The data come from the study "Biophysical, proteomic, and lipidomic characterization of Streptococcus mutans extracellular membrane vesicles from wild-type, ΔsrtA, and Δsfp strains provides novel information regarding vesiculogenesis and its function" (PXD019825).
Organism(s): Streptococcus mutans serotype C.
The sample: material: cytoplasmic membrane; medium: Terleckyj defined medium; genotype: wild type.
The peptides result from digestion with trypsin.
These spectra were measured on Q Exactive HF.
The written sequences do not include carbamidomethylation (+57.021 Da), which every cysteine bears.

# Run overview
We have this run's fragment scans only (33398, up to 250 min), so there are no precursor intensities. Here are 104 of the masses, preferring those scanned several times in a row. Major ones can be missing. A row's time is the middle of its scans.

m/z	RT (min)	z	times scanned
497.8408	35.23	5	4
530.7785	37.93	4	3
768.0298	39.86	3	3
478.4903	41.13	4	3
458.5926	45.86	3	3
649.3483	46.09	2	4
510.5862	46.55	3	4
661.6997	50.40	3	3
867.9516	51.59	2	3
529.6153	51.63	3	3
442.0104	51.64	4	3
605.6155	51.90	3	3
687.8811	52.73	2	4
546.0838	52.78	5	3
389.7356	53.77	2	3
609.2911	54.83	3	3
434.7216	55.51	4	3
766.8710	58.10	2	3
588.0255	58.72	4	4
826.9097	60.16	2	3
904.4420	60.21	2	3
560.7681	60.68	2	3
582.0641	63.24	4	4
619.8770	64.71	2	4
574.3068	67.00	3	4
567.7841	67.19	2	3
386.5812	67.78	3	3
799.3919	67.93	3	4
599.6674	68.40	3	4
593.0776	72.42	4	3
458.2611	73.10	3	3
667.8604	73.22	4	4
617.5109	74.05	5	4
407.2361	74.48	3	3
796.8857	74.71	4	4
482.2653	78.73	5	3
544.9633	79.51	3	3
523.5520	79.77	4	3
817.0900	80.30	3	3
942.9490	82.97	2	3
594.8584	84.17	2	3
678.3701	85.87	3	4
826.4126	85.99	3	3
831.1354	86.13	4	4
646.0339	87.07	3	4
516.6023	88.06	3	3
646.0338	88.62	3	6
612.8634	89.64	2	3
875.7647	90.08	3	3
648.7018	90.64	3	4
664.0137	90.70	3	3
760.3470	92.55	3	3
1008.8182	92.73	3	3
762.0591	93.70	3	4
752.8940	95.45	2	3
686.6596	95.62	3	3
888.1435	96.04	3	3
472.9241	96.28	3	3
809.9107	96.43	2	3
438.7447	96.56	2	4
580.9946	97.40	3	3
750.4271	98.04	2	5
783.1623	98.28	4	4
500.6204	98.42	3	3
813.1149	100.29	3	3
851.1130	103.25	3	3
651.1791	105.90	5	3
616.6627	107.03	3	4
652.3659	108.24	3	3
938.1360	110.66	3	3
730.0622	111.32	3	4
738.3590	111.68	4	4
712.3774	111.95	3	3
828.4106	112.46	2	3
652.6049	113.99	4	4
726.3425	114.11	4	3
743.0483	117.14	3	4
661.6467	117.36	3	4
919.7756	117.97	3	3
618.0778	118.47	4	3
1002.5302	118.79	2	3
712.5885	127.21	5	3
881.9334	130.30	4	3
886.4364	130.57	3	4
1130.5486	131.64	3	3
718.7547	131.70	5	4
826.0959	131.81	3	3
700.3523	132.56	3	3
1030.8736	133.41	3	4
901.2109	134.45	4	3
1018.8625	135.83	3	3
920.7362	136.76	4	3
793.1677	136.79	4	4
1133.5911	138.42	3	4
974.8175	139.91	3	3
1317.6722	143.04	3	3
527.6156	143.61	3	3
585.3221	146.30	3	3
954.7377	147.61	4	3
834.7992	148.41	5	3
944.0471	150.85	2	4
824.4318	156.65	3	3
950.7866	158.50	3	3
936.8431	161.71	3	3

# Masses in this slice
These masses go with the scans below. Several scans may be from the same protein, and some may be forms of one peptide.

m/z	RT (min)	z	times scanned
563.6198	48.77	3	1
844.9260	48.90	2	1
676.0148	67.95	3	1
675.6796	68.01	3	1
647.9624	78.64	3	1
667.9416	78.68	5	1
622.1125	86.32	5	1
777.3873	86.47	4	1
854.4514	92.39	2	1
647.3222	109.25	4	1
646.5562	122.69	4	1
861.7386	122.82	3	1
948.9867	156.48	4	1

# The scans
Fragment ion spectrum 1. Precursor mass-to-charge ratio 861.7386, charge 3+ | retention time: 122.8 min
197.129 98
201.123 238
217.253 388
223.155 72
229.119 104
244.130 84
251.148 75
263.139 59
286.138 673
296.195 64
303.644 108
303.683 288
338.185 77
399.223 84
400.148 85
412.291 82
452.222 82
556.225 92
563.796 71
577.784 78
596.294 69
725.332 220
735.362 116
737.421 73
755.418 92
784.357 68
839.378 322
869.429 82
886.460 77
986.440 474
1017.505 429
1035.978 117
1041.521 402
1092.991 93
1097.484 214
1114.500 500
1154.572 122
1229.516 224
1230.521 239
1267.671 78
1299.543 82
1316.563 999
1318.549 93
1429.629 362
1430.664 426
Peak assignments: internal LS = 201.123, internal HL-CO = 223.155, internal LD = 229.119, internal DK = 244.130, internal HL = 251.148, b3+ = 286.138, y2+ = 338.185, b4+ = 399.223, internal MMH = 400.148, y3+ = 452.222, b10++ = 577.784, y5+ = 725.332, b13++ = 735.362, b7-H2O+ = 737.421, b7+ = 755.418, y6+ = 839.378, b8-NH3+ = 869.429, b8+ = 886.460, y7+ = 986.440, b9+ = 1017.505, y17++ = 1092.991, y8-NH3+ = 1097.484, y8+ = 1114.500, b10+ = 1154.572, y9+ = 1229.516, y9+ 13C = 1230.521, b11+ = 1267.671, y10-NH3+ = 1299.543, y10+ = 1316.563, y11+ = 1429.629
Call: GLDIDKIMMHLSDQFNSWNYR
Reliability: 99%
Could also be: n/a
Source protein: YrdC-like domain-containing protein (SMU_1377c, Q8DTG7)

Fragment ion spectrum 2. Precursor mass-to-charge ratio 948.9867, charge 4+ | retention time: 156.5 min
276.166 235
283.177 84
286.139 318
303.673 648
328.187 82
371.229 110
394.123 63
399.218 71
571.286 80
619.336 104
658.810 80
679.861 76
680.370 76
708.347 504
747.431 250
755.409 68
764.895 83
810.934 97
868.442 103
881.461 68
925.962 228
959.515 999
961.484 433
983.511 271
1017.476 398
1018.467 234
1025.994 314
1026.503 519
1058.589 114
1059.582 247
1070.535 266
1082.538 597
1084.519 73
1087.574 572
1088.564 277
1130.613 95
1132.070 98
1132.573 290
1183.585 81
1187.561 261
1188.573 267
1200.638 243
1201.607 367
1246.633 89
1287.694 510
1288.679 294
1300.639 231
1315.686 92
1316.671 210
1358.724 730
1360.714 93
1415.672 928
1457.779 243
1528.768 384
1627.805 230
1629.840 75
Peak assignments: y2+ = 276.166, b3+ = 286.139, internal VDL = 328.187, a4+ = 371.229, internal DDY = 394.123, b4+ = 399.218, y5+ = 619.336, y12++ = 679.861, b13++ = 708.347, y6+ = 747.431, b14++ = 764.895, y14++ = 810.934, y15++ = 868.442, y16++ = 925.962, y8+ = 959.515, y17++ = 961.484, b9+ = 983.511, y18-NH3++ = 1017.476, y18++ = 1025.994, y18++ 13C = 1026.503, b10+ = 1070.535, y19++ = 1082.538, y9+ = 1087.574, y20++ = 1132.070, y20++ 13C = 1132.573, b11-H2O+ = 1183.585, y10+ = 1200.638, b11+ = 1201.607, y11+ = 1287.694, b12+ = 1300.639, y12+ = 1358.724, b13+ = 1415.672, y13+ = 1457.779, b14+ = 1528.768, b15+ = 1627.805
Call: VEGIGERIESMVDLVIEADDYVASIQPDKTIETR with an M+2 precursor
Reliability: 99%
Could also be: n/a
Source protein: YrdC-like domain-containing protein (SMU_1377c, Q8DTG7)

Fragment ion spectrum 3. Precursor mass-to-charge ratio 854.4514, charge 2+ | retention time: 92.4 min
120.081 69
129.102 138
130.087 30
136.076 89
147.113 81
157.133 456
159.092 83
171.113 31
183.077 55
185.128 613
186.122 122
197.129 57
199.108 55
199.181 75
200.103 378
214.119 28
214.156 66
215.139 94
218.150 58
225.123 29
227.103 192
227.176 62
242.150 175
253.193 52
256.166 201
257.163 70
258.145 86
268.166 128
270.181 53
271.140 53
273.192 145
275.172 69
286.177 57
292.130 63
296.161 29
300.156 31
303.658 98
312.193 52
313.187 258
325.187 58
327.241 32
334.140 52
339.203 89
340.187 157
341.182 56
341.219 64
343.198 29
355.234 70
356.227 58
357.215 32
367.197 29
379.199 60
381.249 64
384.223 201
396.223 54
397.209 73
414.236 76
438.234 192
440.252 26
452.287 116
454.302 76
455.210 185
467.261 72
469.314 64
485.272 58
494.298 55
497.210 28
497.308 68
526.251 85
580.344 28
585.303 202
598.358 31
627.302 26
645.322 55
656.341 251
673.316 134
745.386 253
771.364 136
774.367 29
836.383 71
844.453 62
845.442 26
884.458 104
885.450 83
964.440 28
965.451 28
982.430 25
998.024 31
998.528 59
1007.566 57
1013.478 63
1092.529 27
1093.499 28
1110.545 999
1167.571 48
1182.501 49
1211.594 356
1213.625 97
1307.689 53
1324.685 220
Peak assignments: imm F = 120.081, y1-H2O+ = 129.102, y1-NH3+ = 130.087, imm Y = 136.076, y1+ = 147.113, a2+ = 157.133, internal TP-CO = 171.113, b2+ = 185.128, internal LT-H2O = 197.129, internal TP = 199.108, internal AQ = 200.103, internal QL-CO = 214.156, internal LT = 215.139, internal PE = 227.103, internal QL = 242.150, b3+ = 256.166, y2-NH3+ = 258.145, y2+ = 275.172, internal YQ = 292.130, internal IDA = 300.156, internal LTP = 312.193, internal LAQ = 313.187, internal QLT-H2O = 325.187, internal DAF = 334.140, internal PEI = 340.187, internal QLT = 343.198, a4+ = 356.227, b4-NH3+ = 367.197, b4+ = 384.223, internal AQLT = 414.236, y3+ = 438.234, internal QLTP = 440.252, internal PEID = 455.210, a5+ = 469.314, b5+ = 497.308, internal PEIDA = 526.251, b6-H2O+ = 580.344, y4+ = 585.303, b6+ = 598.358, y5+ = 656.341, internal PEIDAF = 673.316, y6+ = 771.364, parent-H2O++ = 845.442, y7+ = 884.458, y9-H2O+ = 1092.529, y9+ = 1110.545, y10+ = 1211.594, y11+ = 1324.685
Call: ALAQLTPEIDAFYQK
Reliability: 99%
Could also be: n/a
Source protein: YrdC-like domain-containing protein (SMU_1377c, Q8DTG7)

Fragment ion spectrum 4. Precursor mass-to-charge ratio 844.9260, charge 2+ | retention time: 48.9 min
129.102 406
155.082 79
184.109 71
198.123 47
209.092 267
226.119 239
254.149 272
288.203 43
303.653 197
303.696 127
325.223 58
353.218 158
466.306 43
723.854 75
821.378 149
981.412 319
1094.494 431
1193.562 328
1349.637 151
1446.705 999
Peak assignments: internal PG = 155.082, b2-NH3+ = 226.119, internal PGV = 254.149, y2+ = 288.203, internal PGVV = 353.218, y13++ = 723.854, y7+ = 821.378, y8+ = 981.412, y9+ = 1094.494, y10+ = 1193.562, y12+ = 1349.637, y13+ = 1446.705
Call: NKPGVVLCGSMEELR
Reliability: 99%
Could also be: n/a
Source protein: YrdC-like domain-containing protein (SMU_1377c, Q8DTG7)

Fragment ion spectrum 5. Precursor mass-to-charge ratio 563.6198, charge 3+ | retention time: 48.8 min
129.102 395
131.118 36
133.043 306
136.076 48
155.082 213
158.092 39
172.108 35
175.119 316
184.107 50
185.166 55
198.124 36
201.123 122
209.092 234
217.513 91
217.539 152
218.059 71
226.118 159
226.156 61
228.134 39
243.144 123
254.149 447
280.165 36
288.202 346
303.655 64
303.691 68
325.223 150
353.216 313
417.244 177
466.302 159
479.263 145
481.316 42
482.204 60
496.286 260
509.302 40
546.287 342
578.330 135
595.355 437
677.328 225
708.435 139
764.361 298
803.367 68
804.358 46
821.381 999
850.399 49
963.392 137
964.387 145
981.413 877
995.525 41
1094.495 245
The same neutral mass as scan 4, in a different charge state and at about the same time. The peaks in common include that scan's y2+, y7+, y8+ and y9+.
Peak assignments: imm C(cam) = 133.043, internal PG = 155.082, y1-NH3+ = 158.092, y1+ = 175.119, internal CG = 218.059, b2-NH3+ = 226.118, internal KP = 226.156, b2+ = 243.144, internal PGV = 254.149, y2+ = 288.202, internal PGVV = 353.216, y3+ = 417.244, internal PGVVL = 466.302, b5-NH3+ = 479.263, y8-H2O++ = 482.204, b5+ = 496.286, y4+ = 546.287, b6-NH3+ = 578.330, b6+ = 595.355, y5+ = 677.328, b7+ = 708.435, y6+ = 764.361, y7-H2O+ = 803.367, y7-NH3+ = 804.358, y7+ = 821.381, y8-H2O+ = 963.392, y8-NH3+ = 964.387, y8+ = 981.413, y9+ = 1094.495
Call: NKPGVVLCGSMEELR
Reliability: 99%
Could also be: n/a
Source protein: YrdC-like domain-containing protein (SMU_1377c, Q8DTG7)

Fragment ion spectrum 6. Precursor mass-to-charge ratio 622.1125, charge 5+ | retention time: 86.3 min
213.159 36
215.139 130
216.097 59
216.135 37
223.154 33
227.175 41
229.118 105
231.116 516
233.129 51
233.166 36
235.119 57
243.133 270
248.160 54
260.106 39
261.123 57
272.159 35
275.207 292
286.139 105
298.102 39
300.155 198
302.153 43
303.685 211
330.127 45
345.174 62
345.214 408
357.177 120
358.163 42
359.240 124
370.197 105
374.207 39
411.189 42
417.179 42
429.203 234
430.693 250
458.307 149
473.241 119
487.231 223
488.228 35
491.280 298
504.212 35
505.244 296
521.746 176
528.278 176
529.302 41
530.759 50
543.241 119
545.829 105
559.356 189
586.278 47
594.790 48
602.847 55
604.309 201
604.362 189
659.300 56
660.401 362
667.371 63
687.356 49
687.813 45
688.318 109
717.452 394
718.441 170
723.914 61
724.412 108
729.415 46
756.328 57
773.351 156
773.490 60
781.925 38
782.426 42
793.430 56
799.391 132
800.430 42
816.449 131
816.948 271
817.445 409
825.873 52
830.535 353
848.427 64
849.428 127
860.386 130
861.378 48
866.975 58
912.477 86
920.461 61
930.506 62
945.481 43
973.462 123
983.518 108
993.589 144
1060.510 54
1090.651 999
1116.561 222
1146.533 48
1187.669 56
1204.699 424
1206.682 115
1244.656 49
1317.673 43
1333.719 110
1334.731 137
Peak assignments: a2+ = 223.154, y2+ = 248.160, y3+ = 345.214, b3-H2O+ = 370.197, b7++ = 430.693, b8++ = 487.231, y4+ = 505.244, b9-H2O++ = 521.746, y15+++ = 529.302, b9++ = 530.759, b10-NH3++ = 586.278, b10++ = 594.790, y5+ = 604.309, b11++ = 659.300, b12++ = 687.813, y15++ = 793.430, y7+ = 816.449, b14++ = 825.873, b7+ = 860.386, y16++ = 866.975, y9+ = 930.506, b8+ = 973.462, b9+ = 1060.510, y11+ = 1116.561, y12+ = 1244.656
Call: HIHWDGNLSQEGFEIVKGEGGVIVCPTK
Reliability: 99%
Could also be: n/a
Source protein: YrdC-like domain-containing protein (SMU_1377c, Q8DTG7)
Further peaks fit a co-eluting peptide: MVADLENPYLLITDKK [z=3] - b2+ = 231.116, y2+ = 275.207, b3+ = 302.153, b4+ = 417.179, y4+ = 491.280, y5+ = 604.362, y6+ = 717.452, b7+ = 773.351, y7+ = 830.535, y9+ = 1090.651, y10+ = 1204.699

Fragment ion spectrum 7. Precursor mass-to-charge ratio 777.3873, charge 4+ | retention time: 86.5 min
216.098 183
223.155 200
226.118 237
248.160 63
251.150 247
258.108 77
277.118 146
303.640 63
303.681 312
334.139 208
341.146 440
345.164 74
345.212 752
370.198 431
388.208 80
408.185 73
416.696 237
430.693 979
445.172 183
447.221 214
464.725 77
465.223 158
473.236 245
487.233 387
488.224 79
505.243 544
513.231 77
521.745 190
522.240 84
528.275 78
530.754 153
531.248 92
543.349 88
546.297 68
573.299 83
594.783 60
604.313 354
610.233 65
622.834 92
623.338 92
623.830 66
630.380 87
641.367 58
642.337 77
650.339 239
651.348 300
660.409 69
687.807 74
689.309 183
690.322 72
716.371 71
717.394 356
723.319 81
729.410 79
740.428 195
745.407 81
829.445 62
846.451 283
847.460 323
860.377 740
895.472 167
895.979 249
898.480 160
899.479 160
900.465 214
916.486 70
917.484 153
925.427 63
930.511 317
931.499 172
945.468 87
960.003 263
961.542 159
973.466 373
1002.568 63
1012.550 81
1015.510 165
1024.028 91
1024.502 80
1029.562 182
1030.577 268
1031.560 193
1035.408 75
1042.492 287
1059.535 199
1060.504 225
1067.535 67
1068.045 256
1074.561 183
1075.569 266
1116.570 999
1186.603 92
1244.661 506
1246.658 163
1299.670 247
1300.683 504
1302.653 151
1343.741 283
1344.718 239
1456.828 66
Same neutral mass as scan 6, in a different charge state and at about the same time. Recurring here: scan 6's b12++, y2+, y3+, y4+, y5+, y9+, y11+ and y12+.
Peak assignments: internal SQ = 216.098, a2+ = 223.155, y2+ = 248.160, b2+ = 251.150, internal QE = 258.108, internal FE = 277.118, internal EGF = 334.139, b5++ = 345.164, y3+ = 345.212, b3-H2O+ = 370.198, b3+ = 388.208, b7++ = 430.693, internal GFEI = 447.221, b8++ = 487.233, y4-NH3+ = 488.224, y4+ = 505.243, b9-H2O++ = 521.745, b9-NH3++ = 522.240, b9++ = 530.754, b10++ = 594.783, y5+ = 604.313, y12++ = 622.834, y12++ 13C = 623.338, b12++ = 687.807, b5+ = 689.309, y6+ = 717.394, b7+ = 860.377, y17++ = 895.472, y17++ 13C = 895.979, y9+ = 930.511, a8+ = 945.468, y18++ = 960.003, b8+ = 973.466, b18-H2O++ = 1015.510, y19++ = 1024.028, b18++ = 1024.502, b9-H2O+ = 1042.492, y10+ = 1059.535, b9+ = 1060.504, y20++ = 1067.535, y11+ = 1116.570, y12+ = 1244.661, y13+ = 1343.741, y14+ = 1456.828
Call: HIHWDGNLSQEGFEIVKGEGGVIVCPTK
Reliability: 99%
Could also be: n/a
Source protein: YrdC-like domain-containing protein (SMU_1377c, Q8DTG7)
Further peaks fit a co-eluting peptide: AGKPGASFLSIPQDITDSPVTVK [z=3] - y5+ = 543.349, y6+ = 630.380, b8+ = 716.371, y7+ = 745.407, y8+ = 846.451, b10+ = 916.486, y10+ = 1074.561, y12+ = 1299.670

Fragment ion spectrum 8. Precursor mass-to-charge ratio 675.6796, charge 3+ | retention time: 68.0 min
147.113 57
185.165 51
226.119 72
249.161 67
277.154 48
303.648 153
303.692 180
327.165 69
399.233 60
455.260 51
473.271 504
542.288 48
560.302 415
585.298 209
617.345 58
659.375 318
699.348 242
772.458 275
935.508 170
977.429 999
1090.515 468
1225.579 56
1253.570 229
Peak assignments: y1+ = 147.113, internal PQ = 226.119, internal LY-CO = 249.161, internal LY = 277.154, internal PQT = 327.165, b3+ = 399.233, y4-H2O+ = 455.260, y4+ = 473.271, y5-H2O+ = 542.288, y5+ = 560.302, b5+ = 585.298, y6+ = 659.375, b6+ = 699.348, y7+ = 772.458, y8+ = 935.508, b8+ = 977.429, b9+ = 1090.515, a10+ = 1225.579, b10+ = 1253.570
Call: RIEADNYDLYLVSPQTK
Reliability: 99%
Could also be: n/a
Source protein: PTS cellobiose transporter subunit IIB (IGS65_000740, A0AAX1K2Q4)

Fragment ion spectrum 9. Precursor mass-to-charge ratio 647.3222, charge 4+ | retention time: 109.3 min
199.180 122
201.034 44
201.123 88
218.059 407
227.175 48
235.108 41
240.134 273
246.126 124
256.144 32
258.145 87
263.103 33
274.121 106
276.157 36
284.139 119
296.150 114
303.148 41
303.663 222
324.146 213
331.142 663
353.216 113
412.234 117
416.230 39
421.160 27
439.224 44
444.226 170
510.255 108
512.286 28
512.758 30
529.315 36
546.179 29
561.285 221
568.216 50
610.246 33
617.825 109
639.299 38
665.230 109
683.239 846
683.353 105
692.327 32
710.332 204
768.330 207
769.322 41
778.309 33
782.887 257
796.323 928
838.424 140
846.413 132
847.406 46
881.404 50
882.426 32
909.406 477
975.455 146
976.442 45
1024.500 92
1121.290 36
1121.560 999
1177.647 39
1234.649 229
Peak assignments: internal IL-CO = 199.180, internal GC = 218.059, internal IL = 227.175, internal AY = 235.108, internal CI-CO = 246.126, internal PW-CO = 256.144, y2-H2O+ = 258.145, internal CI = 274.121, y2+ = 276.157, internal PW = 284.139, a2+ = 296.150, b2+ = 324.146, internal LGC = 331.142, internal PWK = 412.234, b3-H2O+ = 421.160, y3+ = 439.224, internal LLGC = 444.226, y4+ = 510.255, y8++ = 512.758, internal WDED = 546.179, y9++ = 561.285, b4+ = 568.216, y10++ = 617.825, y5+ = 639.299, b5-H2O+ = 665.230, b5+ = 683.239, internal PWKAEA = 683.353, y6-H2O+ = 692.327, y6+ = 710.332, a6+ = 768.330, b6-H2O+ = 778.309, y13++ = 782.887, b6+ = 796.323, y7+ = 838.424, b7+ = 909.406, y8+ = 1024.500, y9+ = 1121.560, y10+ = 1234.649
Call: HWDEDILLGCILPWKAEAYEK
Reliability: 99%
Could also be: n/a
Source protein: YrdC-like domain-containing protein (SMU_1377c, Q8DTG7)

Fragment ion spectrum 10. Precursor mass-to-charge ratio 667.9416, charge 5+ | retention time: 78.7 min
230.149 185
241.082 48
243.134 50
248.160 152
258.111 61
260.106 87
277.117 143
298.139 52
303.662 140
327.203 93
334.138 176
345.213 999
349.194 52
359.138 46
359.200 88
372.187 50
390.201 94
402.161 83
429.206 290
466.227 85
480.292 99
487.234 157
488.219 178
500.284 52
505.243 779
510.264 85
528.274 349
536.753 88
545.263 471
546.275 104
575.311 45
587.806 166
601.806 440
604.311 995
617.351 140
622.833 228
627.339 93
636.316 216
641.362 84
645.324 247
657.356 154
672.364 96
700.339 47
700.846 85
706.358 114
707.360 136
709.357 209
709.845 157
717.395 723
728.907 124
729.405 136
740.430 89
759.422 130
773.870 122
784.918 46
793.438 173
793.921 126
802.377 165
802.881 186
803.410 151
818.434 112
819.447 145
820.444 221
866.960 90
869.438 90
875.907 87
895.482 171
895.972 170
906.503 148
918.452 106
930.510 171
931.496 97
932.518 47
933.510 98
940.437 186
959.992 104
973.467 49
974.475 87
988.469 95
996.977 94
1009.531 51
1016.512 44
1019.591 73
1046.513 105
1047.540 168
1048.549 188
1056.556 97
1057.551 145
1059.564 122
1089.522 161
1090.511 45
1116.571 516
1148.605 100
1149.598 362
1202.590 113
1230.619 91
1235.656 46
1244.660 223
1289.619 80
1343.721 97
Compared with scan 6, this peptide measures about 229.15 Da heavier. The peaks in common include scan 6's y3+, y4+, y5+, y9+, y11+, y12+, y15++ and y16++. Moved by the same mass, divided by the ion's charge: scan 6's b7+ to 1089.522 (b9+ here), b7++ to 545.263 (b9++ here), b8+ to 1202.590 (b10+ here), b8++ to 601.806 (b10++ here), b9++ to 645.324 (b11++ here).
Peak assignments: b2+ = 230.149, internal EI = 243.134, y2+ = 248.160, internal VC = 260.106, internal FE = 277.117, y3-H2O+ = 327.203, internal EGF = 334.138, y3+ = 345.213, b3-H2O+ = 349.194, internal CPT = 359.138, y6++ = 359.200, internal GNLS = 372.187, internal FEI = 390.201, internal SQEG = 402.161, b4+ = 480.292, y4-H2O+ = 487.234, y4-NH3+ = 488.219, y4+ = 505.243, b9-NH3++ = 536.753, b9++ = 545.263, b10++ = 601.806, y5+ = 604.311, b5+ = 617.351, y12++ = 622.833, b11-H2O++ = 636.316, b11++ = 645.324, y13++ = 672.364, b12-H2O++ = 700.339, b12-NH3++ = 700.846, b12++ = 709.357, y6+ = 717.395, y14++ = 728.907, y14++ 13C = 729.405, b13++ = 773.870, y15-NH3++ = 784.918, y15++ = 793.438, b14++ = 802.377, b14++ 13C = 802.881, y16++ = 866.960, b15++ = 875.907, y17++ = 895.482, b7+ = 918.452, y9+ = 930.510, b16++ = 940.437, y18++ = 959.992, b17-NH3++ = 988.469, b17++ = 996.977, b18++ = 1046.513, y10+ = 1059.564, b9+ = 1089.522, y11+ = 1116.571, b10+ = 1202.590, y12+ = 1244.660, b11+ = 1289.619, y13+ = 1343.721
Call: TKHIHWDGNLSQEGFEIVKGEGGVIVCPTK
Reliability: 99%
Could also be: n/a
Source protein: YrdC-like domain-containing protein (SMU_1377c, Q8DTG7)

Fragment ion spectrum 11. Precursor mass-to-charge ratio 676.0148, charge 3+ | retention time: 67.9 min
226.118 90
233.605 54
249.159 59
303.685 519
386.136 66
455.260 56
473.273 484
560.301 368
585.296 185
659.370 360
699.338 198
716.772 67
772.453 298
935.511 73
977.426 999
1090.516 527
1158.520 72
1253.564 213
Peak assignments: internal PQ = 226.118, y4-H2O+ = 455.260, y4+ = 473.273, y5+ = 560.301, b5+ = 585.296, y6+ = 659.370, b6+ = 699.338, y7+ = 772.453, y8+ = 935.511, b8+ = 977.426, b9+ = 1090.516, b10+ = 1253.564
Call: RIEADNYDLYLVSPQTK with an M+1 precursor
Reliability: 99%
Could also be: n/a
Source protein: PTS cellobiose transporter subunit IIB (IGS65_000740, A0AAX1K2Q4)

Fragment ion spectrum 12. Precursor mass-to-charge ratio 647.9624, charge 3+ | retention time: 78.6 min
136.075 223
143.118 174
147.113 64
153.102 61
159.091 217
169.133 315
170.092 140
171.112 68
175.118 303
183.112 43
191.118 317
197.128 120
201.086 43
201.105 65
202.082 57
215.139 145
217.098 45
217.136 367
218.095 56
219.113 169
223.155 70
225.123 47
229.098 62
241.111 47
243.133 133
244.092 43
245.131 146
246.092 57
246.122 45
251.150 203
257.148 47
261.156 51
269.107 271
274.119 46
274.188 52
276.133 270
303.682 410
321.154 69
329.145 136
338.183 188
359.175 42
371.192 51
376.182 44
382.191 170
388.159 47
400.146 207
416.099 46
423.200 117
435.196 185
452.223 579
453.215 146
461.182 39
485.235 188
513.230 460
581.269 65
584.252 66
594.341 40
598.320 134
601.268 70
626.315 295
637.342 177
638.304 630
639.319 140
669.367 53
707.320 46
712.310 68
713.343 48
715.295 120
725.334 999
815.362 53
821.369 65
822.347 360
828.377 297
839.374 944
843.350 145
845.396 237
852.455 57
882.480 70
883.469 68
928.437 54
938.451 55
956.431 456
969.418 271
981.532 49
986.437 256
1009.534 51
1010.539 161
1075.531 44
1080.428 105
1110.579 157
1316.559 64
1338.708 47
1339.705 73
Compared with scan 1, the neutral mass is about 641.33 Da lighter. Shared peaks include scan 1's y2+, y3+, y5+, y6+, y7+ and y10+. Moved by the same mass: that scan's b8+ to 245.131 (b2+ here).
Peak assignments: imm Y = 136.075, imm W = 159.091, y1+ = 175.118, internal NS = 202.082, a2+ = 217.136, internal HL-CO = 223.155, internal MH-CO = 241.111, internal DQ = 244.092, b2+ = 245.131, internal SW-CO = 246.122, internal HL = 251.150, internal MH = 269.107, internal SW = 274.119, internal QF = 276.133, y2-NH3+ = 321.154, y2+ = 338.183, internal MHL = 382.191, internal NSW = 388.159, internal MMH = 400.146, y3-NH3+ = 435.196, y3+ = 452.223, a4+ = 485.235, b4+ = 513.230, a5+ = 598.320, b5+ = 626.315, y4+ = 638.304, y5-H2O+ = 707.320, b6+ = 713.343, y5+ = 725.334, y6-H2O+ = 821.369, y6-NH3+ = 822.347, b7+ = 828.377, y6+ = 839.374, a8+ = 928.437, b8+ = 956.431, y7-NH3+ = 969.418, y7+ = 986.437, y10+ = 1316.559
Call: IMMHLSDQFNSWNYR
Reliability: 99%
Could also be: n/a
Source protein: YrdC-like domain-containing protein (SMU_1377c, Q8DTG7)

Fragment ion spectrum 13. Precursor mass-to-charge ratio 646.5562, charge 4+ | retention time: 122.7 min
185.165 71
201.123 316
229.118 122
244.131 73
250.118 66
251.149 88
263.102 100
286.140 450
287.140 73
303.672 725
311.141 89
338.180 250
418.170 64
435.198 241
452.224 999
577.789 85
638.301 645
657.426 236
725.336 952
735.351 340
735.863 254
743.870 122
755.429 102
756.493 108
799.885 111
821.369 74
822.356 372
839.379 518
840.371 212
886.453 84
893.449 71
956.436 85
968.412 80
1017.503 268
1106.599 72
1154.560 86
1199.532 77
The same neutral mass as scan 1, at another charge and at about the same time. The peaks in common include that scan's b9+, b10+, b10++, b13++, y2+, y3+, y5+ and y6+.
Peak assignments: internal LS = 201.123, internal LD = 229.118, internal DK = 244.131, internal HL = 251.149, b3+ = 286.140, y4-NH3++ = 311.141, y2+ = 338.180, y3-NH3+ = 435.198, y3+ = 452.224, b10++ = 577.789, y4+ = 638.301, y5+ = 725.336, b13++ = 735.351, b7+ = 755.429, y6-H2O+ = 821.369, y6-NH3+ = 822.356, y6+ = 839.379, y13-H2O++ = 840.371, b8+ = 886.453, b9+ = 1017.503, b10+ = 1154.560
Call: GLDIDKIMMHLSDQFNSWNYR
Reliability: 99%
Could also be: n/a
Source protein: YrdC-like domain-containing protein (SMU_1377c, Q8DTG7)

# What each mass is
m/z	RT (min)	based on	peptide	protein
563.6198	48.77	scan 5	NKPGVVLCGSMEELR	YrdC-like domain-containing protein (Q8DTG7)
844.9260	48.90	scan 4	NKPGVVLCGSMEELR	YrdC-like domain-containing protein (Q8DTG7)
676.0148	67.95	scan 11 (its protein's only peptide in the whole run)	RIEADNYDLYLVSPQTK with an M+1 precursor	PTS cellobiose transporter subunit IIB (A0AAX1K2Q4) (rests on one peptide)
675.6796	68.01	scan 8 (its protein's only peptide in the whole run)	RIEADNYDLYLVSPQTK	PTS cellobiose transporter subunit IIB (A0AAX1K2Q4) (rests on one peptide)
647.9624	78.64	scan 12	IMMHLSDQFNSWNYR	YrdC-like domain-containing protein (Q8DTG7)
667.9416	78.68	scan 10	TKHIHWDGNLSQEGFEIVKGEGGVIVCPTK	YrdC-like domain-containing protein (Q8DTG7)
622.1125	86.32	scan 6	HIHWDGNLSQEGFEIVKGEGGVIVCPTK	YrdC-like domain-containing protein (Q8DTG7)
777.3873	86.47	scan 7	HIHWDGNLSQEGFEIVKGEGGVIVCPTK	YrdC-like domain-containing protein (Q8DTG7)
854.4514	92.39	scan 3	ALAQLTPEIDAFYQK	YrdC-like domain-containing protein (Q8DTG7)
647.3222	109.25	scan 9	HWDEDILLGCILPWKAEAYEK	YrdC-like domain-containing protein (Q8DTG7)
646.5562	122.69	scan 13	GLDIDKIMMHLSDQFNSWNYR	YrdC-like domain-containing protein (Q8DTG7)
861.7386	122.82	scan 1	GLDIDKIMMHLSDQFNSWNYR	YrdC-like domain-containing protein (Q8DTG7)
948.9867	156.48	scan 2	VEGIGERIESMVDLVIEADDYVASIQPDKTIETR with an M+2 precursor	YrdC-like domain-containing protein (Q8DTG7)

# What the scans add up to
- Scans 1, 2, 3, 4, 5, 6, 7, 9, 10, 12 and 13: 8 peptides of YrdC-like domain-containing protein (SMU_1377c, Q8DTG7). These scans cover residues 2-31, 56-106, 166-199 and 236-256 of its 261 residues.